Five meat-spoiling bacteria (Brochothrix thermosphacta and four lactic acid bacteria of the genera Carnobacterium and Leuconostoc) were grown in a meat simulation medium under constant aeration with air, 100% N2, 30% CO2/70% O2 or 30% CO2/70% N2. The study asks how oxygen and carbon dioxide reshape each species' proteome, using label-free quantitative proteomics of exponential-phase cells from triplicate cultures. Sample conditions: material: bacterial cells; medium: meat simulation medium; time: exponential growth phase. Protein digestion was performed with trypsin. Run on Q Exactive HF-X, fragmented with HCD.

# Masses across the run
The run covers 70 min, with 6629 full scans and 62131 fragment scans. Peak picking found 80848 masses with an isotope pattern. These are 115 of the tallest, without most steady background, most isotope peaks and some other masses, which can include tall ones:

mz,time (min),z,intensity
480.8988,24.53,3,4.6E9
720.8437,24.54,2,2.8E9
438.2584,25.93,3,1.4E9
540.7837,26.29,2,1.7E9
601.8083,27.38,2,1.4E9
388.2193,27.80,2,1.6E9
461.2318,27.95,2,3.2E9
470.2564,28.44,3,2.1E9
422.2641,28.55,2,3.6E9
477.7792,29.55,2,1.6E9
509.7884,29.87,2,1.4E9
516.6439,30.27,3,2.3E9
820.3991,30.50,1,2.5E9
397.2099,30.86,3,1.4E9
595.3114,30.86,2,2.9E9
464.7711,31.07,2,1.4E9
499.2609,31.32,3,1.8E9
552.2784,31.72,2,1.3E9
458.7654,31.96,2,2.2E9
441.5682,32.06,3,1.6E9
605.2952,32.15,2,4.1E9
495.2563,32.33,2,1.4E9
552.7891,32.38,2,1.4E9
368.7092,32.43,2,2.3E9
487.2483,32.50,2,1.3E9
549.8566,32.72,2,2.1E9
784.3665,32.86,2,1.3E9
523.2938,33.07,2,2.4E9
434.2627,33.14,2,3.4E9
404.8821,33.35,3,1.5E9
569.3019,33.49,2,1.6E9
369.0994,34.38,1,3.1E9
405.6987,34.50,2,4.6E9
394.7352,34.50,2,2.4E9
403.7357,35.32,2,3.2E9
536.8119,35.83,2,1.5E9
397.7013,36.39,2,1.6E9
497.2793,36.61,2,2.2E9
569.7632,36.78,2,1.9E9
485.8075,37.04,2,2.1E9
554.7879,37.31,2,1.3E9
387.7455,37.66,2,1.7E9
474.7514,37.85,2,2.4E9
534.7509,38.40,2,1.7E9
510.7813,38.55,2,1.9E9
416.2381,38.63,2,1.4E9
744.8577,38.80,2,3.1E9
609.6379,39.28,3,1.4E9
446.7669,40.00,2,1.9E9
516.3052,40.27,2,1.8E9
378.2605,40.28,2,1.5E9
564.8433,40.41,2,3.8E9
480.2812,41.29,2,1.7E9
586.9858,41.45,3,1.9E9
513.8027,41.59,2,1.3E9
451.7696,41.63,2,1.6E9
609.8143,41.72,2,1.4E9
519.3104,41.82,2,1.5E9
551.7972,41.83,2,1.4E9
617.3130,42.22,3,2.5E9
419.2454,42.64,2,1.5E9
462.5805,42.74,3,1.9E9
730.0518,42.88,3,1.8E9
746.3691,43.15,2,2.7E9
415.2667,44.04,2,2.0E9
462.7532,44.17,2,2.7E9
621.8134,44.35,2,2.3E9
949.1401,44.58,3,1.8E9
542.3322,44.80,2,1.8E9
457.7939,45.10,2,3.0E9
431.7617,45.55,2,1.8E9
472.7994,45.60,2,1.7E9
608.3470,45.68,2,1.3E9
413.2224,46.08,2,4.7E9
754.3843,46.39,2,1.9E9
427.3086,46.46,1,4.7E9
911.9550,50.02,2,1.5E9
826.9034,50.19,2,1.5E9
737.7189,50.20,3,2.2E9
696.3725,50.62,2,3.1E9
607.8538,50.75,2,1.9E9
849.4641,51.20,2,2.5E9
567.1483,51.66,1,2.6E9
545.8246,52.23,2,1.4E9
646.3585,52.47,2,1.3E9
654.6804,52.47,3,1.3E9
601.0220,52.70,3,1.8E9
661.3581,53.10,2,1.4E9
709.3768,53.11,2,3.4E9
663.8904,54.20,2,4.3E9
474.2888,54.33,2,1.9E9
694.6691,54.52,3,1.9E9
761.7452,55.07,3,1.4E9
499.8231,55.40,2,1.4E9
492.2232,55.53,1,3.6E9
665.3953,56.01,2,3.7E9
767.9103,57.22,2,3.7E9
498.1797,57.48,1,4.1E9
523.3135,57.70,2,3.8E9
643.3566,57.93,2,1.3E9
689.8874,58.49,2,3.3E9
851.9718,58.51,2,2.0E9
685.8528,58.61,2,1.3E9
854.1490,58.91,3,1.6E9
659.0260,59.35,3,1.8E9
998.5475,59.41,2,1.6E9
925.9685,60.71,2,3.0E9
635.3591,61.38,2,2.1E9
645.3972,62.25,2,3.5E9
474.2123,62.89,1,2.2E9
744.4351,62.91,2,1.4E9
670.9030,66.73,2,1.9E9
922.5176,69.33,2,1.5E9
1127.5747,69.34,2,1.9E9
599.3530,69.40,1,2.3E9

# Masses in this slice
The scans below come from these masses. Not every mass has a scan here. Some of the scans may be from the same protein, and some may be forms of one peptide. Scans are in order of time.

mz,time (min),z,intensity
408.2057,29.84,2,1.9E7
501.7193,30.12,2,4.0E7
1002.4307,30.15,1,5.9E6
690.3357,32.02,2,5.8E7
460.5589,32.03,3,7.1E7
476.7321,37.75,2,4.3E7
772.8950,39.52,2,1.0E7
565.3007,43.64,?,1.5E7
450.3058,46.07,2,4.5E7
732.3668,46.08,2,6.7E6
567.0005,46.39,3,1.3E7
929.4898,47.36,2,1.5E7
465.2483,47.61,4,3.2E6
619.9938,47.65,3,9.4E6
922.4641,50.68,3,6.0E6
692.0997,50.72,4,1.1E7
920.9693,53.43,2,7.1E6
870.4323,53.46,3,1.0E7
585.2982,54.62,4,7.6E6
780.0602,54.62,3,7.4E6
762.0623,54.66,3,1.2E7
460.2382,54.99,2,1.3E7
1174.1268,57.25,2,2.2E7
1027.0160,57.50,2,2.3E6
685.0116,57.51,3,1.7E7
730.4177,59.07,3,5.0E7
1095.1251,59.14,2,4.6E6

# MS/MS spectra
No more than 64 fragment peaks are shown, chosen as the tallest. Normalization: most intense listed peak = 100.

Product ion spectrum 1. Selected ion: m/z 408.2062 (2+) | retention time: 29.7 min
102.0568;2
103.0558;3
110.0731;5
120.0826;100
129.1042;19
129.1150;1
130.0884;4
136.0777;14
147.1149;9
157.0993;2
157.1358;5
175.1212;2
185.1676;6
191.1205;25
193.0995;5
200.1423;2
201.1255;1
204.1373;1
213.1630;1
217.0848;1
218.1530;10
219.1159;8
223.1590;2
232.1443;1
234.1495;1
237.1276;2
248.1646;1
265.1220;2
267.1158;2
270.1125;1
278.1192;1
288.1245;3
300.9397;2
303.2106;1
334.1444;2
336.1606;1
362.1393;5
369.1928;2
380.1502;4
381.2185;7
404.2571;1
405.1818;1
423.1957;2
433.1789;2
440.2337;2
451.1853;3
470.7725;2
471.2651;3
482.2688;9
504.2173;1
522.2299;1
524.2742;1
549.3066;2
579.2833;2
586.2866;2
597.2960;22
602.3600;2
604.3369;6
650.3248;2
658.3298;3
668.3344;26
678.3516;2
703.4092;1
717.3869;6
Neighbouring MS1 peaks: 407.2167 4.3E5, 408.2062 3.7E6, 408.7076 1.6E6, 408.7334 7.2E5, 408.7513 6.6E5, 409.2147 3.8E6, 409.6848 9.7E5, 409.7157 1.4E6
Interpreted peaks: 147.1149 -> y1 +K; 218.1530 -> y2 +A; 381.2185 -> y3 +Y; 482.2688 -> y4 +T; 597.2960 -> y5 +D; 668.3344 -> y6 +A; 219.1159 -> b2 +FA; 334.1444 -> b3 +D; 129.1042 -> y1-H2O; 130.0884 -> y1-NH3; 200.1423 -> y2-H2O; 201.1255 -> y2-NH3; 579.2833 -> y5-H2O; 650.3248 -> y6-H2O; 191.1205 -> a2; 217.0848 -> internal DT; 237.1276 -> internal TY-CO; 265.1220 -> internal TY; 270.1125 -> internal ADT-H2O; 288.1245 -> internal ADT; 336.1606 -> internal TYA; 362.1393 -> internal DTY-H2O; 380.1502 -> internal DTY; 451.1853 -> internal ADTY; 120.0826 -> immonium F; 136.0777 -> immonium Y
Rank 1: FADTYAK
Est. probability: 99%
Protein: GNAT family N-acetyltransferase (RAK27_16165, A0AAW9JX29)

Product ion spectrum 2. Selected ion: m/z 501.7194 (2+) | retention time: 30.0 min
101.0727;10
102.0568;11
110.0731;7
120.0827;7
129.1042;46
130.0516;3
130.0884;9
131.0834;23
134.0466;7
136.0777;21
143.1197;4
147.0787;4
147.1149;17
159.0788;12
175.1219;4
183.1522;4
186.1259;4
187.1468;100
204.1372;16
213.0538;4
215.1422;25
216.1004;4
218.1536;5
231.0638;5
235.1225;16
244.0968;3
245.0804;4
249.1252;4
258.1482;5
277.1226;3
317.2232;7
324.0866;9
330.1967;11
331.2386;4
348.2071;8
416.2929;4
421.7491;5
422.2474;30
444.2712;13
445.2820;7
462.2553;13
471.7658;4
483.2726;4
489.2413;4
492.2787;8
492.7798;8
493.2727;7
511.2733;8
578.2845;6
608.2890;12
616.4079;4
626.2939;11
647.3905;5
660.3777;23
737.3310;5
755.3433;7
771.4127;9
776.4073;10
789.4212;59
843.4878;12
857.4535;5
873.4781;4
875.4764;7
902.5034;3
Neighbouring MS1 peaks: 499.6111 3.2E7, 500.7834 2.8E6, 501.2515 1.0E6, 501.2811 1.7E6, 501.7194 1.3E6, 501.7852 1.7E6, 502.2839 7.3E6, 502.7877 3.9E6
Interpreted peaks: 134.0466 -> y1 +D; 235.1225 -> b2 +HP; 348.2071 -> b3 +L; 511.2733 -> b4 +Y; 626.2939 -> b5 +D; 755.3433 -> b6 +E; 231.0638 -> y2-NH3; 330.1967 -> b3-H2O; 608.2890 -> b5-H2O; 737.3310 -> b6-H2O; 102.0568 -> immonium E; 110.0731 -> immonium H; 136.0777 -> immonium Y
Rank 1: HPLYDEND
Est. probability: 99%
Protein: Serine hydroxymethyltransferase (glyA, A0AAW9JP78)
Likely also present: TLESQNLAK (2+, m/z 502.28): 147.1149 -> y1; 215.1422 -> b2; 218.1536 -> y2; 331.2386 -> y3; 445.2820 -> y4; 660.3777 -> y6; 789.4212 -> y7; 902.5034 -> y8

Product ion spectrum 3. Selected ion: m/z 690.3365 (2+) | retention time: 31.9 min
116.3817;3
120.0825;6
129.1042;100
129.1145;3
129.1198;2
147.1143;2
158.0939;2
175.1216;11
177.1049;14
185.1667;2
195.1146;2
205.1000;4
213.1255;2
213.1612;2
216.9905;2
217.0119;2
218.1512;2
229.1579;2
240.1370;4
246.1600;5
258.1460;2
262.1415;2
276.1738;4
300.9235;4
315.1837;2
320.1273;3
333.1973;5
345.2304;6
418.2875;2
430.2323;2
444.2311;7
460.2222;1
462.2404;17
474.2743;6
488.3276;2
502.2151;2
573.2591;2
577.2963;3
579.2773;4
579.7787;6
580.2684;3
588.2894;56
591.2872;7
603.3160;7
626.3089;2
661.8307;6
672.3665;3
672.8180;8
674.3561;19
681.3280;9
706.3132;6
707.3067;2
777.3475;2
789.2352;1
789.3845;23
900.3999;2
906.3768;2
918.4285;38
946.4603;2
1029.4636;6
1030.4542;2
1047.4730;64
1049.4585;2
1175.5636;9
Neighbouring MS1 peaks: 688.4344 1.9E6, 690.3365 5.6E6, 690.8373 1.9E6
Interpreted peaks: 175.1216 -> y1 +R; 246.1600 -> y2 +A; 345.2304 -> y3 +V; 474.2743 -> y4 +E; 603.3160 -> y5 +E; 674.3561 -> y6 +A; 789.3845 -> y7 +D; 918.4285 -> y8 +E; 1047.4730 -> y9 +E; 1175.5636 -> y10 +K; 588.2894 -> y10(2+); 661.8307 -> y11(2+) +F; 205.1000 -> b2 +GF; 333.1973 -> b3 +K; 462.2404 -> b4 +E; 591.2872 -> b5 +E; 706.3132 -> b6 +D; 777.3475 -> b7 +A; 158.0939 -> y1-NH3; 1029.4636 -> y9-H2O; 1030.4542 -> y9-NH3; 579.2773 -> y10-H2O(2+); 579.7787 -> y10-NH3(2+); 315.1837 -> b3-H2O; 444.2311 -> b4-H2O; 177.1049 -> a2; 681.3280 -> precursor-H2O(2+); 240.1370 -> internal KE-H2O; 258.1460 -> internal KE; 276.1738 -> internal FK; 120.0825 -> immonium F; 129.1145 -> immonium R
Rank 1: GFKEEDAEEVAR
Est. probability: 99%
Protein: Serine hydroxymethyltransferase (glyA, A0AAW9JP78)

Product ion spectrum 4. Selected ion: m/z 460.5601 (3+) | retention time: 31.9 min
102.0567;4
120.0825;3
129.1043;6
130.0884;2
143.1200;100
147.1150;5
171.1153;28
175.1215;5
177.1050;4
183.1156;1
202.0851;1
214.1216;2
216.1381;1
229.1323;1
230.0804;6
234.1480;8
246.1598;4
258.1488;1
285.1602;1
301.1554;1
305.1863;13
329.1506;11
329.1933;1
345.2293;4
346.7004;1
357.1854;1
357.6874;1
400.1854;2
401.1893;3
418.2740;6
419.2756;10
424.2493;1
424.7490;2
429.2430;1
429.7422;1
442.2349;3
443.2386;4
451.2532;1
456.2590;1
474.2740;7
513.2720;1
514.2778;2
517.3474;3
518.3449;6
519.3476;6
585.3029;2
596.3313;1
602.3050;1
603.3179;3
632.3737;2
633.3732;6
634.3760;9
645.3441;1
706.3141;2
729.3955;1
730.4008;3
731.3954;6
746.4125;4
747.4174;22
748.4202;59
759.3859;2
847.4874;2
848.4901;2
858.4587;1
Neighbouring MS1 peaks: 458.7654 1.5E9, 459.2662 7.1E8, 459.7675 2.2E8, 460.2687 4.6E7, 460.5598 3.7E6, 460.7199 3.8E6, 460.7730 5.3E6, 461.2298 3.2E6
Same neutral mass as scan 3, in a different charge state and at about the same time. Recurring here: scan 3's b6, y1, y2, y3, y4 and y5.
Interpreted peaks: 175.1215 -> y1 +R; 246.1598 -> y2 +A; 345.2293 -> y3 +V; 474.2740 -> y4 +E; 603.3179 -> y5 +E; 706.3141 -> b6; 229.1323 -> y2-NH3; 456.2590 -> y4-H2O; 585.3029 -> y5-H2O; 177.1050 -> a2; 102.0567 -> immonium E; 120.0825 -> immonium F
Rank 1: GFKEEDAEEVAR
Est. probability: 90%
Protein: Serine hydroxymethyltransferase (glyA, A0AAW9JP78)

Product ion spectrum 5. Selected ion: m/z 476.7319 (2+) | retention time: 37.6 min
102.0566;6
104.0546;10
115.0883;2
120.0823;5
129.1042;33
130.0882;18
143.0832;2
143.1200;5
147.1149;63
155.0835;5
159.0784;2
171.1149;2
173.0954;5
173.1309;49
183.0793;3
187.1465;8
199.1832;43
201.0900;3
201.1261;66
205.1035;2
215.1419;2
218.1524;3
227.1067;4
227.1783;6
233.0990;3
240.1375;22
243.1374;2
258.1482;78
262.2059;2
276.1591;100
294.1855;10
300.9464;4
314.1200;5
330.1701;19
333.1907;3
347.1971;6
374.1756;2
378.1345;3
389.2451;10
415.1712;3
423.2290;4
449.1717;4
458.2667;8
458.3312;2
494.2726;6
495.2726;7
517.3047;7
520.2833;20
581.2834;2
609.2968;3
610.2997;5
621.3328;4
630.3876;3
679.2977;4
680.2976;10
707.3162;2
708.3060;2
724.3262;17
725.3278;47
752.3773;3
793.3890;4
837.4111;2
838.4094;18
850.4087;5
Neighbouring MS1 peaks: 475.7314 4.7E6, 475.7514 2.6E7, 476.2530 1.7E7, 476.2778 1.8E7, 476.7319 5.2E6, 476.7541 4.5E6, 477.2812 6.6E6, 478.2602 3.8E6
Interpreted peaks: 147.1149 -> y1 +K; 294.1855 -> y2 +F; 423.2290 -> y3 +E; 520.2833 -> y4 +P; 621.3328 -> y5 +T; 752.3773 -> y6 +M; 201.0900 -> b2 +EA; 129.1042 -> y1-H2O; 130.0882 -> y1-NH3; 183.0793 -> b2-H2O; 314.1200 -> b3-H2O; 415.1712 -> b4-H2O; 102.0566 -> a1; 173.0954 -> a2; 374.1756 -> internal PEF; 104.0546 -> immonium M; 120.0823 -> immonium F
Rank 1: EAMTPEFK
Est. probability: 99%
Protein: Serine hydroxymethyltransferase (glyA, A0AAW9JP78)

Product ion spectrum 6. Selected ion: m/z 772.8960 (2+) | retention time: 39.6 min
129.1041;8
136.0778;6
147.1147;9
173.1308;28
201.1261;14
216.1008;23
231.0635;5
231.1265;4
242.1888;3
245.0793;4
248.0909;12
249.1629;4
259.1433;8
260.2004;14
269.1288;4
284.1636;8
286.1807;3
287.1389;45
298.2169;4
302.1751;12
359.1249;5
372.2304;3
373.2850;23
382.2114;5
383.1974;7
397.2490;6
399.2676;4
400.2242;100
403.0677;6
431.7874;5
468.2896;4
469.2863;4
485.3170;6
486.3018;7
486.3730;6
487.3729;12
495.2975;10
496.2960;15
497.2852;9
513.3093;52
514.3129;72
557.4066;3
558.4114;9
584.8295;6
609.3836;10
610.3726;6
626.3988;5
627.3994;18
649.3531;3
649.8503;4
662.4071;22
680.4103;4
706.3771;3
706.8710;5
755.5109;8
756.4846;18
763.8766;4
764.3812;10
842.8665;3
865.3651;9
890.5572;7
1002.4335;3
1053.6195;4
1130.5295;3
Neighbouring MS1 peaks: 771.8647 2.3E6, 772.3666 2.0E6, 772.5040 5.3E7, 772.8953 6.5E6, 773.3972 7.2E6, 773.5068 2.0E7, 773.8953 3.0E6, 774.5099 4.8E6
Interpreted peaks: none made
Rank 1: no reliable match

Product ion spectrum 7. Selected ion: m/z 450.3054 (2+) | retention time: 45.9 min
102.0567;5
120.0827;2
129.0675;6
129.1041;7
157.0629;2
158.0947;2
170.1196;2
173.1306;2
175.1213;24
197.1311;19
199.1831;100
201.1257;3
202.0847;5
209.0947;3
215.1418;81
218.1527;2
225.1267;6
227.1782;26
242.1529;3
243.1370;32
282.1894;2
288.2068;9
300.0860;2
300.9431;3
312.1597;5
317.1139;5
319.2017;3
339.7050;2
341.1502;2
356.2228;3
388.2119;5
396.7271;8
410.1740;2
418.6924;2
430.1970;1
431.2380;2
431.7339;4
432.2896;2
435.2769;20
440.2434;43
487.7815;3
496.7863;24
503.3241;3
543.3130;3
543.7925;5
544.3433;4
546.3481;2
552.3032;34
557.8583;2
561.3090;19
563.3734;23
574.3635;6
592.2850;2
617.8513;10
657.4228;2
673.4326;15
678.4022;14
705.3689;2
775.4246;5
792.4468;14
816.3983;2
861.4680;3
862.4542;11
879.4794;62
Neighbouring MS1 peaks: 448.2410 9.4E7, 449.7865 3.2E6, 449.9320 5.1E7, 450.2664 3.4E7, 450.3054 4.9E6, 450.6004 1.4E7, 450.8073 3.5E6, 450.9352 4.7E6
Interpreted peaks: 218.1527 -> y2 +AK; 319.2017 -> y3 +T; 432.2896 -> y4 +L; 503.3241 -> y5 +A; 574.3635 -> y6 +A; 673.4326 -> y7 +V; 227.1782 -> b2 +LI; 129.1041 -> y1-H2O; 201.1257 -> y2-NH3; 199.1831 -> a2; 242.1529 -> internal VAA
Rank 1: LIVAALTAK
Est. probability: 99%
Protein: Serine hydroxymethyltransferase (glyA, A0AAW9JP78)
Likely also present: LLEISNDKFIR (3+, m/z 449.93): 175.1213 -> y1; 288.2068 -> y2; 356.2228 -> b3; 435.2769 -> y3; 563.3734 -> y4; 678.4022 -> y5; 792.4468 -> y6; 879.4794 -> y7

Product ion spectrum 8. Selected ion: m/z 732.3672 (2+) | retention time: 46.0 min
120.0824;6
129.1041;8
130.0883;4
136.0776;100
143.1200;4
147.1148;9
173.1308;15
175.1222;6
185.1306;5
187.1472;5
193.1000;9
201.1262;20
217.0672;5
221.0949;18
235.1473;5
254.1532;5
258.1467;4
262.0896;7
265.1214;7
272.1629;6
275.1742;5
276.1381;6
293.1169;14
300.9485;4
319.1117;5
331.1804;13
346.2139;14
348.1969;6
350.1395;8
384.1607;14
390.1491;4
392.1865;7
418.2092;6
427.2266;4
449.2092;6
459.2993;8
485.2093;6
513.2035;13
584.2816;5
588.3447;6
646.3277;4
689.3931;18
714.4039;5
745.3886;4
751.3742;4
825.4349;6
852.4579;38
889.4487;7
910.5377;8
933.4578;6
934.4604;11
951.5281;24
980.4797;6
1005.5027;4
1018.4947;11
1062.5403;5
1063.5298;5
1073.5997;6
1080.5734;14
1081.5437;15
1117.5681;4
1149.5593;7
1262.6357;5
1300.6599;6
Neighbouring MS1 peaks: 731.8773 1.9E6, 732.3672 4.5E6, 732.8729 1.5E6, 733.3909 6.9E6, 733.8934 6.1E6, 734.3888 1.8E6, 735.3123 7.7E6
Interpreted peaks: 147.1148 -> y1 +K; 275.1742 -> y2 +Q; 346.2139 -> y3 +A; 459.2993 -> y4 +I; 588.3447 -> y5 +E; 689.3931 -> y6 +T; 852.4579 -> y7 +Y; 951.5281 -> y8 +V; 1080.5734 -> y9 +E; 1300.6599 -> y11 +GY; 221.0949 -> b2 +YG; 384.1607 -> b3 +Y; 513.2035 -> b4 +E; 129.1041 -> y1-H2O; 130.0883 -> y1-NH3; 258.1467 -> y2-NH3; 193.1000 -> a2; 485.2093 -> a4; 185.1306 -> internal IA; 265.1214 -> internal YT; 293.1169 -> internal YE; 350.1395 -> internal GYE; 392.1865 -> internal YEV; 449.2092 -> internal GYEV; 136.0776 -> immonium Y
Rank 1: YGYEVYTEIAQK
Est. probability: 99%
Protein: GNAT family N-acetyltransferase (RAK27_16165, A0AAW9JX29)

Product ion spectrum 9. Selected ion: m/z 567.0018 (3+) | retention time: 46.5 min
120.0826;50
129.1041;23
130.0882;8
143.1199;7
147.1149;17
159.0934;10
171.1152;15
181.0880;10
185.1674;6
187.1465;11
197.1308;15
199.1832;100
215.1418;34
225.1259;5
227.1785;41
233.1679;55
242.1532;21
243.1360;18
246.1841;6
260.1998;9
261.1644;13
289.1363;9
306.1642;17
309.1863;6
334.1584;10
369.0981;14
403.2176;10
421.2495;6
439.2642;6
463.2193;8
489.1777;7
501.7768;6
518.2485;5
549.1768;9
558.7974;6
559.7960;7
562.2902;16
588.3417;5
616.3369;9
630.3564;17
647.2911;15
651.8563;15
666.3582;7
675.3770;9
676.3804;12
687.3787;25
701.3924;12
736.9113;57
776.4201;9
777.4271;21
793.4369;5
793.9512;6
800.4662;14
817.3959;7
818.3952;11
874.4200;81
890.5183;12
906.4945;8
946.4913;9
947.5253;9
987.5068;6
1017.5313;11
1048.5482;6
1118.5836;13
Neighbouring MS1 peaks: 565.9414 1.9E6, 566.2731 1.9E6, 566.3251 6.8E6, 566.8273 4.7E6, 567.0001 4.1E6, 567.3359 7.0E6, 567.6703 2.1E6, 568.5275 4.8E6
Relative to scan 7, the neutral mass is about 799.39 Da heavier. The peaks in common include scan 7's b2. Moved by the same mass: scan 7's y2 to 1017.5313 (y9 here), y3 to 1118.5836 (y10 here).
Interpreted peaks: 147.1149 -> y1 +K; 260.1998 -> y2 +L; 588.3417 -> y5 +AEQ; 818.3952 -> y7 +DD; 946.4913 -> y8 +K; 1017.5313 -> y9 +A; 1118.5836 -> y10 +T; 559.7960 -> y10(2+); 616.3369 -> y11(2+) +L; 651.8563 -> y12(2+) +A; 687.3787 -> y13(2+) +A; 736.9113 -> y14(2+) +V; 227.1785 -> b2 +LI; 129.1041 -> y1-H2O; 130.0882 -> y1-NH3; 199.1832 -> a2; 242.1532 -> internal VAA
Rank 1: LIVAALTAKDDAEQLK
Est. probability: 99%
Protein: Serine hydroxymethyltransferase (glyA, A0AAW9JP78)
Likely also present: ELLTIVNDSK (2+, m/z 566.32): 243.1360 -> b2; 463.2193 -> y4; 562.2902 -> y5; 675.3770 -> y6; 776.4201 -> y7

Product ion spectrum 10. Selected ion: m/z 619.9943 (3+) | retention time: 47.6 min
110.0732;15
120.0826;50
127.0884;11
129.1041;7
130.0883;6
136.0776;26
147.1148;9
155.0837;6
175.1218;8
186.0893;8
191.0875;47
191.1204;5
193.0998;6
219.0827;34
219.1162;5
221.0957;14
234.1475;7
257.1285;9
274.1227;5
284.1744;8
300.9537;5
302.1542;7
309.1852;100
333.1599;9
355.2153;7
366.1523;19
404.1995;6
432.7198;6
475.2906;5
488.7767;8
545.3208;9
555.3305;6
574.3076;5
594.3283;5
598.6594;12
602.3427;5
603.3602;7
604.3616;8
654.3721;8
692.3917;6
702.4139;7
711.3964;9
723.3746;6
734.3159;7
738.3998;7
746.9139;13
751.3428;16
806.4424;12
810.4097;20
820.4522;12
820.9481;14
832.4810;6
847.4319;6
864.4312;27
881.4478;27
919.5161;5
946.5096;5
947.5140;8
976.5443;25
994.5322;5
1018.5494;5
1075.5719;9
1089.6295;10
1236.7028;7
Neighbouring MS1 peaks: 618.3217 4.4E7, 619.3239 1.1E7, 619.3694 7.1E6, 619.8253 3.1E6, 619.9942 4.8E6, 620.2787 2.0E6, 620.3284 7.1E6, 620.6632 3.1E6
Interpreted peaks: 147.1148 -> y1 +K; 234.1475 -> y2 +S; 594.3283 -> y5 +NFV; 723.3746 -> y6 +E; 810.4097 -> y7 +S; 881.4478 -> y8 +A; 994.5322 -> y9 +I; 751.3428 -> b6; 864.4312 -> b7 +L; 432.7198 -> b7(2+); 129.1041 -> y1-H2O; 130.0883 -> y1-NH3; 734.3159 -> b6-NH3; 110.0732 -> immonium H; 120.0826 -> immonium F
Rank 1: QEHNIELIASENFVSK
Est. probability: 99%
Protein: Serine hydroxymethyltransferase (glyA, A0AAW9JP78)

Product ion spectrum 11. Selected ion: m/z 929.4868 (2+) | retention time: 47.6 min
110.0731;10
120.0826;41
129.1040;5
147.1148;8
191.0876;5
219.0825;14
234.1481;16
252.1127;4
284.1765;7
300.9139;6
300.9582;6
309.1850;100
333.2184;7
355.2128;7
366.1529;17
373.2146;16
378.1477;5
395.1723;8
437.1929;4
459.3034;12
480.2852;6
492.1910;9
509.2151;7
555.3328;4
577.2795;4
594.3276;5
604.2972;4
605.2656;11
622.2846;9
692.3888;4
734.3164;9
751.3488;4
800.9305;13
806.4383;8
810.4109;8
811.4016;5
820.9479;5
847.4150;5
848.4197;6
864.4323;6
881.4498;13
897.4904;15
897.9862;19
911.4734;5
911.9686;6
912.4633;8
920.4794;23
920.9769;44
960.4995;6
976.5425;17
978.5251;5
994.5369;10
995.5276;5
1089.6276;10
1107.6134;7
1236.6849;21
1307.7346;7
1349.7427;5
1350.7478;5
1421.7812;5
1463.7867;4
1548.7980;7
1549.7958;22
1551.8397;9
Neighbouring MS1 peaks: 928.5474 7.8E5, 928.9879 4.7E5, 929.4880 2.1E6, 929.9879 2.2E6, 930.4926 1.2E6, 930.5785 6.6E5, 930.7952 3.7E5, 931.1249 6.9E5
The same neutral mass as scan 10, at another charge and at about the same time. The peaks in common include that scan's b6, b7, y1, y2, y5, y7, y8 and y9.
Interpreted peaks: 147.1148 -> y1 +K; 234.1481 -> y2 +S; 333.2184 -> y3 +V; 480.2852 -> y4 +F; 594.3276 -> y5 +N; 810.4109 -> y7 +SE; 881.4498 -> y8 +A; 994.5369 -> y9 +I; 1107.6134 -> y10 +L; 1236.6849 -> y11 +E; 1349.7427 -> y12 +I; 1463.7867 -> y13 +N; 800.9305 -> y14(2+) +H; 395.1723 -> b3 +QEH; 509.2151 -> b4 +N; 751.3488 -> b6 +IE; 864.4323 -> b7 +L; 129.1040 -> y1-H2O; 1089.6276 -> y10-H2O; 378.1477 -> b3-NH3; 492.1910 -> b4-NH3; 604.2972 -> b5-H2O; 605.2656 -> b5-NH3; 734.3164 -> b6-NH3; 960.4995 -> b8-NH3; 847.4150 -> b15-H2O(2+); 920.4794 -> precursor-H2O(2+); 920.9769 -> precursor-NH3(2+); 110.0731 -> immonium H; 120.0826 -> immonium F; 1350.7478 -> y12 M+1
Rank 1: QEHNIELIASENFVSK
Est. probability: 99%
Protein: Serine hydroxymethyltransferase (glyA, A0AAW9JP78)

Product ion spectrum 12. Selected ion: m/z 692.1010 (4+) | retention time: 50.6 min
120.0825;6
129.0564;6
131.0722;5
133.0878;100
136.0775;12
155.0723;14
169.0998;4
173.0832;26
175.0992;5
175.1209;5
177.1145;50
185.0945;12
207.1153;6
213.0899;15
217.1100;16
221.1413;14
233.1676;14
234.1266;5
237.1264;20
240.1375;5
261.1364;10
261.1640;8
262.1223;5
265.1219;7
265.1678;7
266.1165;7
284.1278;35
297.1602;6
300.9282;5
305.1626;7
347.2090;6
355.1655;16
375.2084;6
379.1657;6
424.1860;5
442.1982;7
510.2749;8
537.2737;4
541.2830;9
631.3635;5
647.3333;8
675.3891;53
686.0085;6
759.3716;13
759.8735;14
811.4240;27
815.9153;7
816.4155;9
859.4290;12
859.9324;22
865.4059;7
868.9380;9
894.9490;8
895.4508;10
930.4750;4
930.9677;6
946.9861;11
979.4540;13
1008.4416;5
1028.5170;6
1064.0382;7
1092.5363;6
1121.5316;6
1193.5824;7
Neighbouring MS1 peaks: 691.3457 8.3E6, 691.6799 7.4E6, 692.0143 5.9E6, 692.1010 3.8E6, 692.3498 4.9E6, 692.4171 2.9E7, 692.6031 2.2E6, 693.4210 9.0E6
Interpreted peaks: 175.1209 -> y1 +R; 811.4240 -> y13(2+); 541.2830 -> y13(3+); 868.9380 -> y14(2+) +D; 946.9861 -> y16(2+) +GV; 1028.5170 -> y17(2+) +Y; 686.0085 -> y17(3+); 1064.0382 -> y18(2+) +A; 265.1219 -> b2 +TY; 379.1657 -> b3 +N; 859.9324 -> y14-H2O(2+); 237.1264 -> a2; 120.0825 -> immonium F; 136.0775 -> immonium Y
Rank 1: TYNFIAYGVDPTTEKIDYDEVRR
Est. probability: 90%
Protein: Serine hydroxymethyltransferase (glyA, A0AAW9JP78)

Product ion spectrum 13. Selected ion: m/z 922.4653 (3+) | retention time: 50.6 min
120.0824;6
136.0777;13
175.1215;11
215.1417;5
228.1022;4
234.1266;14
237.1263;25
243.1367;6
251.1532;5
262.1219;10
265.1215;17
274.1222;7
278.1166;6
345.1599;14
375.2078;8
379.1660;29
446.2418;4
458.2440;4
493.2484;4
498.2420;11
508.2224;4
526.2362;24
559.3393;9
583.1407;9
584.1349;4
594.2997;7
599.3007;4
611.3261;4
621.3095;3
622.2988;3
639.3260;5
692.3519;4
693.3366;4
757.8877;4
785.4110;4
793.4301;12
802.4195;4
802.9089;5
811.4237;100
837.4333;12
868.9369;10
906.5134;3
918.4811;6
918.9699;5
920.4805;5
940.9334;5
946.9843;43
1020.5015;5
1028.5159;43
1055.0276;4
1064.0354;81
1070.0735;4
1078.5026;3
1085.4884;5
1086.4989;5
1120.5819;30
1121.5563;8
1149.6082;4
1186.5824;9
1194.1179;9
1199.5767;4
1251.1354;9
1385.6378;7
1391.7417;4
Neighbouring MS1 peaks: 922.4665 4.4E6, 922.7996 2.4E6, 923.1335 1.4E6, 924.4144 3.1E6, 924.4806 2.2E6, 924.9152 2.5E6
The same neutral mass as scan 12, in a different charge state and at about the same time. The peaks in common include that scan's b2, b3, y1, y13(2+), y14(2+), y16(2+), y17(2+) and y18(2+).
Interpreted peaks: 175.1215 -> y1 +R; 559.3393 -> y4 +EVR; 837.4333 -> y6 +YD; 811.4237 -> y13(2+); 868.9369 -> y14(2+) +D; 918.4811 -> y15(2+) +V; 946.9843 -> y16(2+) +G; 1028.5159 -> y17(2+) +Y; 1064.0354 -> y18(2+) +A; 1120.5819 -> y19(2+) +I; 1194.1179 -> y20(2+) +F; 1251.1354 -> y21(2+) +N; 265.1215 -> b2 +TY; 379.1660 -> b3 +N; 526.2362 -> b4 +F; 639.3260 -> b5 +I; 802.4195 -> y13-H2O(2+); 802.9089 -> y13-NH3(2+); 1055.0276 -> y18-H2O(2+); 508.2224 -> b4-H2O; 621.3095 -> b5-H2O; 622.2988 -> b5-NH3; 692.3519 -> b6-H2O; 693.3366 -> b6-NH3; 237.1263 -> a2; 498.2420 -> a4; 611.3261 -> a5; 234.1266 -> internal NF-CO; 262.1219 -> internal NF; 278.1166 -> internal YN; 375.2078 -> internal NFI; 120.0824 -> immonium F; 136.0777 -> immonium Y
Rank 1: TYNFIAYGVDPTTEKIDYDEVRR
Est. probability: 99%
Protein: Serine hydroxymethyltransferase (glyA, A0AAW9JP78)

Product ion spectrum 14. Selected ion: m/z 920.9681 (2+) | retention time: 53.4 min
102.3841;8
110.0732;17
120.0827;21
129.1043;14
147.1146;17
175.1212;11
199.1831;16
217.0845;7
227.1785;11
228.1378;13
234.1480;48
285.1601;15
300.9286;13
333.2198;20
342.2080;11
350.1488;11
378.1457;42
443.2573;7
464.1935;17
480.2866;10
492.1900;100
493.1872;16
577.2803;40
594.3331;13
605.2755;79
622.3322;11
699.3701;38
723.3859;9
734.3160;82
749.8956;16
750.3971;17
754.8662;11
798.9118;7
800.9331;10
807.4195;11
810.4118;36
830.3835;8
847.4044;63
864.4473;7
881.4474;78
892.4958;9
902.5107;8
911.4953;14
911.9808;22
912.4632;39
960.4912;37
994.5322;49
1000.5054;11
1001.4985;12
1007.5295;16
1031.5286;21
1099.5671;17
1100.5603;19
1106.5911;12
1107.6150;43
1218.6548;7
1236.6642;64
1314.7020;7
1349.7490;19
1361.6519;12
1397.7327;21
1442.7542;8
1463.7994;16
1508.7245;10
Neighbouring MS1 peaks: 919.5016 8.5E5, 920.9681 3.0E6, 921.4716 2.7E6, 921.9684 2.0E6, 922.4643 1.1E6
Relative to scan 11, this peptide measures about 17.04 Da lighter. The peaks in common include scan 11's y7, y8, y9, y10, y11, y12, y13 and y14(2+). Shifted by that mass: that scan's b4 to 492.1900, b6 to 734.3160, b7 to 847.4044.
Interpreted peaks: 147.1146 -> y1 +K; 234.1480 -> y2 +S; 333.2198 -> y3 +V; 480.2866 -> y4 +F; 594.3331 -> y5 +N; 810.4118 -> y7 +SE; 881.4474 -> y8 +A; 994.5322 -> y9 +I; 1107.6150 -> y10 +L; 1236.6642 -> y11 +E; 1349.7490 -> y12 +I; 1463.7994 -> y13 +N; 800.9331 -> y14(2+) +H; 378.1457 -> b3 +[-17.0265]-QEH; 492.1900 -> b4 +N; 605.2755 -> b5 +I; 734.3160 -> b6 +E; 847.4044 -> b7 +L; 960.4912 -> b8 +I; 1031.5286 -> b9 +A; 1361.6519 -> b12 +SEN; 1508.7245 -> b13 +F; 754.8662 -> b13(2+); 129.1043 -> y1-H2O; 1218.6548 -> y11-H2O; 830.3835 -> b7-NH3; 1100.5603 -> b10-H2O; 350.1488 -> a3; 464.1935 -> a4; 577.2803 -> a5; 912.4632 -> precursor-NH3(2+); 199.1831 -> internal LI-CO; 217.0845 -> internal SE; 227.1785 -> internal LI; 228.1378 -> internal NI; 110.0732 -> immonium H; 120.0827 -> immonium F
Rank 1: [-17.0265]-QEHNIELIASENFVSK
Est. probability: 99%
Protein: Serine hydroxymethyltransferase (glyA, A0AAW9JP78)

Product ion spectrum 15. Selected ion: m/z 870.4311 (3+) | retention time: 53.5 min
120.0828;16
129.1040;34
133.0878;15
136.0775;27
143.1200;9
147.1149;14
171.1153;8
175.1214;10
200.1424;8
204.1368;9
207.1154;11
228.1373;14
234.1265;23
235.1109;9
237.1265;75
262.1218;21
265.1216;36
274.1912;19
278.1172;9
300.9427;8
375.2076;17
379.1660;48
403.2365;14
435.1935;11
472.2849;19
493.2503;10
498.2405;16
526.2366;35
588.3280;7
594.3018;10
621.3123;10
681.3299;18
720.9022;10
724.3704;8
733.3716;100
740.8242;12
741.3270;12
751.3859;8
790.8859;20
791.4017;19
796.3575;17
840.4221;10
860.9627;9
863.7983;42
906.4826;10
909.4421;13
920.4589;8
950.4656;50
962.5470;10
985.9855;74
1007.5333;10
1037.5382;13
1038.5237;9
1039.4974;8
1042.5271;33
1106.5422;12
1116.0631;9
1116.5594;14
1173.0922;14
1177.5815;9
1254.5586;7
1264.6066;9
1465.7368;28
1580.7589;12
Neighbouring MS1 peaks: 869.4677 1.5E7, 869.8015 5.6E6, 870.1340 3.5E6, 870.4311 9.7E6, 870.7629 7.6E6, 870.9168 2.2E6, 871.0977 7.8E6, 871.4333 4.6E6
Compared with scan 13, the neutral mass is about 156.10 Da lighter. Shared peaks include scan 13's b2, b3, b4 and y1. Shifted by that mass, divided by the ion's charge: that scan's y4 to 403.2365 (y3 here), y6 to 681.3299 (y5 here), y13(2+) to 733.3716 (y12(2+) here), y14(2+) to 790.8859 (y13(2+) here), y15(2+) to 840.4221 (y14(2+) here).
Interpreted peaks: 175.1214 -> y1 +R; 274.1912 -> y2 +V; 403.2365 -> y3 +E; 681.3299 -> y5 +YD; 796.3575 -> y6 +D; 909.4421 -> y7 +I; 1037.5382 -> y8 +K; 1465.7368 -> y12; 733.3716 -> y12(2+); 1580.7589 -> y13 +D; 790.8859 -> y13(2+); 840.4221 -> y14(2+) +V; 950.4656 -> y16(2+) +YG; 985.9855 -> y17(2+) +A; 1042.5271 -> y18(2+) +I; 1116.0631 -> y19(2+) +F; 1173.0922 -> y20(2+) +N; 265.1216 -> b2 +TY; 379.1660 -> b3 +N; 526.2366 -> b4 +F; 724.3704 -> y12-H2O(2+); 621.3123 -> b5-H2O; 237.1265 -> a2; 498.2405 -> a4; 207.1154 -> internal AY-CO; 234.1265 -> internal NF-CO; 235.1109 -> internal AY; 262.1218 -> internal NF; 278.1172 -> internal YN; 375.2076 -> internal NFI; 435.1935 -> internal YGVD; 472.2849 -> internal TEKI; 120.0828 -> immonium F; 136.0775 -> immonium Y; 1116.5594 -> y19(2+) M+1
Rank 1: TYNFIAYGVDPTTEKIDYDEVR
Est. probability: 99%
Protein: Serine hydroxymethyltransferase (glyA, A0AAW9JP78)

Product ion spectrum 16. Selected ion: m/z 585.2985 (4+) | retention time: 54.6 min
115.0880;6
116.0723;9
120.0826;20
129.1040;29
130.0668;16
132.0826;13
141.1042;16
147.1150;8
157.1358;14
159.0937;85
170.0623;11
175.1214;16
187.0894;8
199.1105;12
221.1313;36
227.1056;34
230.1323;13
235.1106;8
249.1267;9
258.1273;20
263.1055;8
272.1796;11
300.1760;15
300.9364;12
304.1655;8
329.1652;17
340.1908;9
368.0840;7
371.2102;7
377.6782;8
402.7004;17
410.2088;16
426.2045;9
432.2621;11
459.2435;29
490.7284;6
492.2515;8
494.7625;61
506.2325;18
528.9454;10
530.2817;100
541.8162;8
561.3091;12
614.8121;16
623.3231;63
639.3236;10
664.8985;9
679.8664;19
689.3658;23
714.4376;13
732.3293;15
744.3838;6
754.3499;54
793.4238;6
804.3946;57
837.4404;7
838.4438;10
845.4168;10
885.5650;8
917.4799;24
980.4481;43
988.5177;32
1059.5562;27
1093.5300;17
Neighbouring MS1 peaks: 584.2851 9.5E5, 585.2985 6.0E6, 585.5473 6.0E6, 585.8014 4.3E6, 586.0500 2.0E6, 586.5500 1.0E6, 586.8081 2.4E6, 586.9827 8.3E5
Interpreted peaks: 175.1214 -> y1 +R; 304.1655 -> y2 +E; 432.2621 -> y3 +K; 561.3091 -> y4 +E; 689.3658 -> y5 +Q; 804.3946 -> y6 +D; 402.7004 -> y6(2+); 917.4799 -> y7 +I; 459.2435 -> y7(2+); 988.5177 -> y8 +A; 494.7625 -> y8(2+); 1059.5562 -> y9 +A; 530.2817 -> y9(2+); 623.3231 -> y10(2+) +W; 679.8664 -> y11(2+) +L; 744.3838 -> y12(2+) +E; 528.9454 -> y13(3+) +P; 249.1267 -> b2 +TF; 492.2515 -> b4 +KD; 639.3236 -> b5 +F; 754.3499 -> b6 +D; 377.6782 -> b6(2+); 426.2045 -> b7(2+) +P; 980.4481 -> b8 +E; 490.7284 -> b8(2+); 1093.5300 -> b9 +L; 614.8121 -> y10-NH3(2+); 221.1313 -> a2; 199.1105 -> internal PE-CO; 227.1056 -> internal PE; 230.1323 -> internal WA-CO; 235.1106 -> internal DF-CO; 258.1273 -> internal WA; 263.1055 -> internal DF; 272.1796 -> internal LW-CO; 300.1760 -> internal LW; 329.1652 -> internal WAA; 340.1908 -> internal PEL; 371.2102 -> internal LWA; 506.2325 -> internal KDFD; 120.0826 -> immonium F; 159.0937 -> immonium W
Rank 1: TFKDFDPELWAAIDQEKER
Est. probability: 99%
Protein: Serine hydroxymethyltransferase (glyA, A0AAW9JP78)

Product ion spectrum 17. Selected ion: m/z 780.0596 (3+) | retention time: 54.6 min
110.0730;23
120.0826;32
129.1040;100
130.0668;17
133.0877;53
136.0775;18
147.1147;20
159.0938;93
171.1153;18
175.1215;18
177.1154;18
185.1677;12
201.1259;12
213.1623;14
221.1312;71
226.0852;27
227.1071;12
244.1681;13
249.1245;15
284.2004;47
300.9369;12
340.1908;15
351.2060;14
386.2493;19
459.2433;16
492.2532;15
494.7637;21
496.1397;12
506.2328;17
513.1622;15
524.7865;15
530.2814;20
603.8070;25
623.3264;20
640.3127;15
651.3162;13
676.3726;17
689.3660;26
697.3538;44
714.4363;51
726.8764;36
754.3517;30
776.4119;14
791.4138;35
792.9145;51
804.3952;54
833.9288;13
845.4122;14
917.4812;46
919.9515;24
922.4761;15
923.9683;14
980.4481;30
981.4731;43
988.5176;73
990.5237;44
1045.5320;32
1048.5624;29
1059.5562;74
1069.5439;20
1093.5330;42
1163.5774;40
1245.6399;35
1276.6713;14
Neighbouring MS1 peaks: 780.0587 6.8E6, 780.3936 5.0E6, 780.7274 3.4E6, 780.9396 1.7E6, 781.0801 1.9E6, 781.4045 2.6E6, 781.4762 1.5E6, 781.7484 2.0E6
The same neutral mass as scan 16, at another charge and at about the same time. The peaks in common include that scan's y6, y7, y7(2+), y8, y8(2+), y9, y9(2+) and y10(2+).
Interpreted peaks: 175.1215 -> y1 +R; 689.3660 -> y5; 804.3952 -> y6 +D; 917.4812 -> y7 +I; 459.2433 -> y7(2+); 988.5176 -> y8 +A; 494.7637 -> y8(2+); 1059.5562 -> y9 +A; 530.2814 -> y9(2+); 1245.6399 -> y10 +W; 623.3264 -> y10(2+); 792.9145 -> y13(2+) +PEL; 923.9683 -> y15(2+) +FD; 981.4731 -> y16(2+) +D; 1045.5320 -> y17(2+) +K; 697.3538 -> y17(3+); 249.1245 -> b2 +TF; 492.2532 -> b4 +KD; 754.3517 -> b6 +FD; 980.4481 -> b8 +PE; 1093.5330 -> b9 +L; 640.3127 -> b10(2+) +W; 221.1312 -> a2; 227.1071 -> internal PE; 340.1908 -> internal PEL; 506.2328 -> internal KDFD; 120.0826 -> immonium F; 159.0938 -> immonium W
Rank 1: TFKDFDPELWAAIDQEKER
Est. probability: 99%
Protein: Serine hydroxymethyltransferase (glyA, A0AAW9JP78)

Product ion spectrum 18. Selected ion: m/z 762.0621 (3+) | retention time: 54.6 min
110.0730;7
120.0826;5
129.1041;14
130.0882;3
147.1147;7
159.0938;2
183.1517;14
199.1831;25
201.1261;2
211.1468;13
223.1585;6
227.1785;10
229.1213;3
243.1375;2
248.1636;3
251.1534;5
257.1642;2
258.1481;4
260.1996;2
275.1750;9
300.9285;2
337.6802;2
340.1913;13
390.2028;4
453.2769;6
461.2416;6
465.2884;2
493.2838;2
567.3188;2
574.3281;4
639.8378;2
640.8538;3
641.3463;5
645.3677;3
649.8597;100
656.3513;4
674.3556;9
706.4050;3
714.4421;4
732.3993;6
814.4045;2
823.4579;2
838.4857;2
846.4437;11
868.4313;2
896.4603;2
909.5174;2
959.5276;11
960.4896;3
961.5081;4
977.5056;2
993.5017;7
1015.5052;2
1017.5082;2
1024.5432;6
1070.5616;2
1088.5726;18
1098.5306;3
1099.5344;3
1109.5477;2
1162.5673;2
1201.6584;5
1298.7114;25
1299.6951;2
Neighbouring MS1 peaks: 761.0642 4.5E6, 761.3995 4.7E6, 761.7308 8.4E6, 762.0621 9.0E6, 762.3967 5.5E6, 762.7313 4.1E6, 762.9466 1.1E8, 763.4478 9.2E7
Interpreted peaks: 147.1147 -> y1 +K; 248.1636 -> y2 +T; 993.5017 -> y9; 251.1534 -> b2 +HI; 493.2838 -> b4 +EL; 656.3513 -> b5 +Y; 868.4313 -> b7 +PD; 1015.5052 -> b8 +F; 1162.5673 -> b9 +F; 129.1041 -> y1-H2O; 130.0882 -> y1-NH3; 201.1261 -> y4-NH3(2+); 223.1585 -> a2; 465.2884 -> a4; 110.0730 -> immonium H; 120.0826 -> immonium F
Rank 1: HIELYPDFFKPYDAEAVTK via the M+1 peak
Est. probability: 90%
Protein: GNAT family N-acetyltransferase (RAK27_16165, A0AAW9JX29)

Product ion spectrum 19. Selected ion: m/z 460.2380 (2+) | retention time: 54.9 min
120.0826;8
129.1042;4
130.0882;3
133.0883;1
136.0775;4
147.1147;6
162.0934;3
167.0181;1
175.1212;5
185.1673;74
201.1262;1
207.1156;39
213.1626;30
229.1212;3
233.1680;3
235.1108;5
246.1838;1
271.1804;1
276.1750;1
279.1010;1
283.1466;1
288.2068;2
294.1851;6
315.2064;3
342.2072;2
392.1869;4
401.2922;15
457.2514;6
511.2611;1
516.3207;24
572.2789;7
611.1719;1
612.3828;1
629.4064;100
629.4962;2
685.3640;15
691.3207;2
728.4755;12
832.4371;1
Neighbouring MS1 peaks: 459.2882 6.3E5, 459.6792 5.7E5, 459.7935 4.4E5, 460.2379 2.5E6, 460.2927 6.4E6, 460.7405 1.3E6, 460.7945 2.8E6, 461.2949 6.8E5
Interpreted peaks: 147.1147 -> y1 +K; 294.1851 -> y2 +F; 457.2514 -> y3 +Y; 572.2789 -> y4 +D; 685.3640 -> y5 +I; 832.4371 -> y6 +F; 235.1108 -> b2 +SF; 129.1042 -> y1-H2O; 130.0882 -> y1-NH3; 276.1750 -> y2-H2O; 207.1156 -> a2; 392.1869 -> internal IDY; 120.0826 -> immonium F; 136.0775 -> immonium Y
Rank 1: SFIDYFK
Est. probability: 99%
Protein: GNAT family N-acetyltransferase (RAK27_16165, A0AAW9JX29)

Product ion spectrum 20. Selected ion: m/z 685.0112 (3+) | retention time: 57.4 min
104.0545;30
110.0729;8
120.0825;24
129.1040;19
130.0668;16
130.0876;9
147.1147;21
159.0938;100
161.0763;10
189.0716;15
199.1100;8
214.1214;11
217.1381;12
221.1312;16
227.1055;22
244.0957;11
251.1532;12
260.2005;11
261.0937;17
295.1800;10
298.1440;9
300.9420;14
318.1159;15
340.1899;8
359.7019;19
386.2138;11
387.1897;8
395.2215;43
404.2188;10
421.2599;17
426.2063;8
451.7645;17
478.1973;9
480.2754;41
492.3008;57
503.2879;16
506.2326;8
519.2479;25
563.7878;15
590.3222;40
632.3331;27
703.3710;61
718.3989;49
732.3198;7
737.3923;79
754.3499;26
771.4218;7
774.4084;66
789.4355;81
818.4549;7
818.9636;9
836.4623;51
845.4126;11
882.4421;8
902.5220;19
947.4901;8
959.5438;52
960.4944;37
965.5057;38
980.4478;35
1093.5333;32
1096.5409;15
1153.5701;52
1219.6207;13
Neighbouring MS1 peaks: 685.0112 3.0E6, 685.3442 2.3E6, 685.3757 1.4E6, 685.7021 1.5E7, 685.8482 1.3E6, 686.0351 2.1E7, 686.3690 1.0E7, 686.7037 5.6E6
Relative to scan 17, the neutral mass is about 285.15 Da lighter. Shared peaks include scan 17's b6, b8 and b9. Moved by the same mass: scan 17's y5 to 404.2188 (y3 here), y6 to 519.2479 (y4 here), y7 to 632.3331 (y5 here), y8 to 703.3710 (y6 here), y9 to 774.4084 (y7 here).
Interpreted peaks: 147.1147 -> y1 +K; 404.2188 -> y3 +QE; 519.2479 -> y4 +D; 632.3331 -> y5 +I; 703.3710 -> y6 +A; 774.4084 -> y7 +A; 960.4944 -> y8 +W; 754.3499 -> b6; 426.2063 -> b7(2+) +P; 980.4478 -> b8 +E; 1093.5333 -> b9 +L; 129.1040 -> y1-H2O; 130.0876 -> y1-NH3; 387.1897 -> y3-NH3; 221.1312 -> a2; 340.1899 -> internal PEL; 506.2326 -> internal KDFD; 120.0825 -> immonium F; 159.0938 -> immonium W
Rank 1: TFKDFDPELWAAIDQEK
Est. probability: 99%
Protein: Serine hydroxymethyltransferase (glyA, A0AAW9JP78)

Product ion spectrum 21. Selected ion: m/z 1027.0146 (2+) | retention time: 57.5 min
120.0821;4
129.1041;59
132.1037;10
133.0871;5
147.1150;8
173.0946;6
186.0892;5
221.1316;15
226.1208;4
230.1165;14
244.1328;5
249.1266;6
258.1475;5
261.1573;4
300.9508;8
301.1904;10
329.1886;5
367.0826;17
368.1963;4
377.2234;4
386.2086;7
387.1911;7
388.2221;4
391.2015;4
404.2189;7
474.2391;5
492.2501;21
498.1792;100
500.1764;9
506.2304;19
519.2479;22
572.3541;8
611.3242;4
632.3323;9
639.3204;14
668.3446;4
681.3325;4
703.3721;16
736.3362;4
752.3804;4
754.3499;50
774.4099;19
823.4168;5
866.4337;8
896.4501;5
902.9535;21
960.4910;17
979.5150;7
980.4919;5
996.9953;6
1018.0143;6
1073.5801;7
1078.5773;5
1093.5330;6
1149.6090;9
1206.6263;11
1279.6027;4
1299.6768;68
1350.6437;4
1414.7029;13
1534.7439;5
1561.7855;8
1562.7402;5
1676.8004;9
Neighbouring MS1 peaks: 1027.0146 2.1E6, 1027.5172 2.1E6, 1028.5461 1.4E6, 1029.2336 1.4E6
Same neutral mass as scan 20, in a different charge state and at about the same time. Shared peaks include that scan's b9, y1, y3, y4, y5, y6, y7 and y8.
Interpreted peaks: 147.1150 -> y1 +K; 404.2189 -> y3 +QE; 519.2479 -> y4 +D; 632.3323 -> y5 +I; 703.3721 -> y6 +A; 774.4099 -> y7 +A; 960.4910 -> y8 +W; 1073.5801 -> y9 +L; 1299.6768 -> y11 +PE; 1414.7029 -> y12 +D; 1561.7855 -> y13 +F; 1676.8004 -> y14 +D; 902.9535 -> y15(2+) +K; 249.1266 -> b2 +TF; 377.2234 -> b3 +K; 492.2501 -> b4 +D; 639.3204 -> b5 +F; 754.3499 -> b6 +D; 1093.5330 -> b9 +PEL; 1350.6437 -> b11 +WA; 129.1041 -> y1-H2O; 258.1475 -> y2-H2O; 386.2086 -> y3-H2O; 387.1911 -> y3-NH3; 474.2391 -> b4-H2O; 736.3362 -> b6-H2O; 221.1316 -> a2; 611.3242 -> a5; 1018.0143 -> precursor-H2O(2+); 244.1328 -> internal KD; 391.2015 -> internal FKD; 506.2304 -> internal KDFD; 668.3446 -> internal PELWAA; 120.0821 -> immonium F
Rank 1: TFKDFDPELWAAIDQEK
Est. probability: 99%
Protein: Serine hydroxymethyltransferase (glyA, A0AAW9JP78)

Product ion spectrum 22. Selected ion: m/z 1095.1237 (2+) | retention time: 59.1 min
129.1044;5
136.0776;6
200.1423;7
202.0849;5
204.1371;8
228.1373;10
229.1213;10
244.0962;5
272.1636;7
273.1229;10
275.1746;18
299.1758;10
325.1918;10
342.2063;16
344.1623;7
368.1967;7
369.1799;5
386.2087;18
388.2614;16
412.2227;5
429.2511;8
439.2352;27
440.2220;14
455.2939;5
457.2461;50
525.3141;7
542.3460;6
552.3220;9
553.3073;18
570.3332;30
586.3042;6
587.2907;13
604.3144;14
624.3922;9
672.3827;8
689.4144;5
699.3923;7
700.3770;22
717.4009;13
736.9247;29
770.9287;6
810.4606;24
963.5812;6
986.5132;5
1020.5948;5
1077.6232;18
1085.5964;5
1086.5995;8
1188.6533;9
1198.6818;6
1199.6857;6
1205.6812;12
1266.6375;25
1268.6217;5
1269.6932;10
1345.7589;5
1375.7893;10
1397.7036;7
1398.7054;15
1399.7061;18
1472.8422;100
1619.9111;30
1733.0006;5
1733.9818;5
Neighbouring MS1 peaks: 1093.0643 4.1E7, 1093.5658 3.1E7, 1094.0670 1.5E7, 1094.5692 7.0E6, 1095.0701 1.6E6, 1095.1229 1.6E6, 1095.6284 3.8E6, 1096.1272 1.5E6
Interpreted peaks: 204.1371 -> y2 +GK; 275.1746 -> y3 +A; 388.2614 -> y4 +I; 624.3922 -> y6 +HV; 963.5812 -> y9 +PLE; 1020.5948 -> y10 +G; 1077.6232 -> y11 +G; 1205.6812 -> y12 +Q; 1375.7893 -> y14 +GI; 1472.8422 -> y15 +P; 736.9247 -> y15(2+); 1619.9111 -> y16 +F; 810.4606 -> y16(2+); 1733.0006 -> y17 +I; 299.1758 -> b3 +ALN; 386.2087 -> b4 +S; 457.2461 -> b5 +A; 570.3332 -> b6 +I; 717.4009 -> b7 +F; 129.1044 -> y1-H2O; 1188.6533 -> y12-NH3; 368.1967 -> b4-H2O; 369.1799 -> b4-NH3; 439.2352 -> b5-H2O; 440.2220 -> b5-NH3; 552.3220 -> b6-H2O; 553.3073 -> b6-NH3; 699.3923 -> b7-H2O; 700.3770 -> b7-NH3; 429.2511 -> a5; 200.1423 -> internal LN-CO; 202.0849 -> internal NS; 228.1373 -> internal LN; 272.1636 -> internal SAI; 273.1229 -> internal NSA; 325.1918 -> internal GGPL
Rank 1: ALNSAIFPGIQGGPLEHVIAGK
Est. probability: 99%
Protein: Serine hydroxymethyltransferase (glyA, A0AAW9JP78)

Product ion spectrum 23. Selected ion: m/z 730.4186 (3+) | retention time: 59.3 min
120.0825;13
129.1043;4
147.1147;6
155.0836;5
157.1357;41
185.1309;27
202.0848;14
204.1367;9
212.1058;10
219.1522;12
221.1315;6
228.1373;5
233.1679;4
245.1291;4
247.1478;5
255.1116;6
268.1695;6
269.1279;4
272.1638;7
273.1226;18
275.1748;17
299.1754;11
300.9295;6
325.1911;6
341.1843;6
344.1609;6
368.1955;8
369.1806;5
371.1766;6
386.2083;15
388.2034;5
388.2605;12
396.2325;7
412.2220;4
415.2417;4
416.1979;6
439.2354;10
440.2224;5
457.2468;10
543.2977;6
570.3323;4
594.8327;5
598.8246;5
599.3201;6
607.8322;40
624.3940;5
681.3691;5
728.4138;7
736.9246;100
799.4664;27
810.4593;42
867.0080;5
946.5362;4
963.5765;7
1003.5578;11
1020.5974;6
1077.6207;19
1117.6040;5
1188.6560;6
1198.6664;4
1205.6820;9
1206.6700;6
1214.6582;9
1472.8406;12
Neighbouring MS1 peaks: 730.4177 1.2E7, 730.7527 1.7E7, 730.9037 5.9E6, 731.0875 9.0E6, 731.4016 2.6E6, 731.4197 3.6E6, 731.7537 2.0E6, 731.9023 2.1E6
The same neutral mass as scan 22, at another charge and at about the same time. The peaks in common include scan 22's y6, y9, y10, y11, y12, y15, y15(2+) and y16(2+).
Interpreted peaks: 147.1147 -> y1 +K; 204.1367 -> y2 +G; 275.1748 -> y3 +A; 388.2605 -> y4 +I; 624.3940 -> y6 +HV; 963.5765 -> y9 +PLE; 1020.5974 -> y10 +G; 1077.6207 -> y11 +G; 1205.6820 -> y12 +Q; 1472.8406 -> y15 +PGI; 736.9246 -> y15(2+); 810.4593 -> y16(2+) +F; 867.0080 -> y17(2+) +I; 185.1309 -> b2 +AL; 299.1754 -> b3 +N; 386.2083 -> b4 +S; 457.2468 -> b5 +A; 570.3323 -> b6 +I; 129.1043 -> y1-H2O; 1188.6560 -> y12-NH3; 594.8327 -> y12-NH3(2+); 728.4138 -> y15-NH3(2+); 368.1955 -> b4-H2O; 369.1806 -> b4-NH3; 439.2354 -> b5-H2O; 440.2224 -> b5-NH3; 157.1357 -> a2; 155.0836 -> internal PG; 202.0848 -> internal NS; 212.1058 -> internal GGP; 228.1373 -> internal LN; 255.1116 -> internal NSA-H2O; 268.1695 -> internal PGI; 272.1638 -> internal SAI; 273.1226 -> internal NSA; 325.1911 -> internal GGPL; 396.2325 -> internal PGIQ; 415.2417 -> internal IFPG; 120.0825 -> immonium F
Rank 1: ALNSAIFPGIQGGPLEHVIAGK
Est. probability: 99%
Protein: Serine hydroxymethyltransferase (glyA, A0AAW9JP78)

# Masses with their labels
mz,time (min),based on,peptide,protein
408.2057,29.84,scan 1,FADTYAK,GNAT family N-acetyltransferase (A0AAW9JX29)
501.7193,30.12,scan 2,HPLYDEND,glyA
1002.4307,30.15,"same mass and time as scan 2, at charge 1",HPLYDEND,glyA
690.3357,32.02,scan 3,GFKEEDAEEVAR,glyA
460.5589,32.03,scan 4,GFKEEDAEEVAR,glyA
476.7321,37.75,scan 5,EAMTPEFK,glyA
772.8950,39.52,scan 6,unassigned,-
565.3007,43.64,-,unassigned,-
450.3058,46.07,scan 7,LIVAALTAK,glyA
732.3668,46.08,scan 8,YGYEVYTEIAQK,GNAT family N-acetyltransferase (A0AAW9JX29)
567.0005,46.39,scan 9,LIVAALTAKDDAEQLK,glyA
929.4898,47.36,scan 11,QEHNIELIASENFVSK,glyA
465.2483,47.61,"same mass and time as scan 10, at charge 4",QEHNIELIASENFVSK,glyA
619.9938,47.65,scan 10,QEHNIELIASENFVSK,glyA
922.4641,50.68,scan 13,TYNFIAYGVDPTTEKIDYDEVRR,glyA
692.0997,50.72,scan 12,TYNFIAYGVDPTTEKIDYDEVRR,glyA
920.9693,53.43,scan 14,[-17.0265]-QEHNIELIASENFVSK,glyA
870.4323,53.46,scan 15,TYNFIAYGVDPTTEKIDYDEVR,glyA
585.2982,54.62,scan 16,TFKDFDPELWAAIDQEKER,glyA
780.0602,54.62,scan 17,TFKDFDPELWAAIDQEKER,glyA
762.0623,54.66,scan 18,HIELYPDFFKPYDAEAVTK via the M+1 peak,GNAT family N-acetyltransferase (A0AAW9JX29)
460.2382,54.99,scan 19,SFIDYFK,GNAT family N-acetyltransferase (A0AAW9JX29)
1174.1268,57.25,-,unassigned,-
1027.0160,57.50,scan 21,TFKDFDPELWAAIDQEK,glyA
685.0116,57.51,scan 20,TFKDFDPELWAAIDQEK,glyA
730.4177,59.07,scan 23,ALNSAIFPGIQGGPLEHVIAGK,glyA
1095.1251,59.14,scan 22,ALNSAIFPGIQGGPLEHVIAGK,glyA

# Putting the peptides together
- Scans 1, 8, 18 and 19: 4 peptides of GNAT family N-acetyltransferase (RAK27_16165, A0AAW9JX29). These scans cover residues 23-48, 112-118 and 143-154 of its 156 residues.
- Scans 2, 3, 4, 5, 7, 9, 10, 11, 12, 13, 14, 15, 16, 17, 20, 21, 22 and 23: 11 peptides of Serine hydroxymethyltransferase (glyA, A0AAW9JP78). These scans cover residues 2-36, 134-156, 244-265, 271-278, 366-393 and 406-413 of its 413 residues.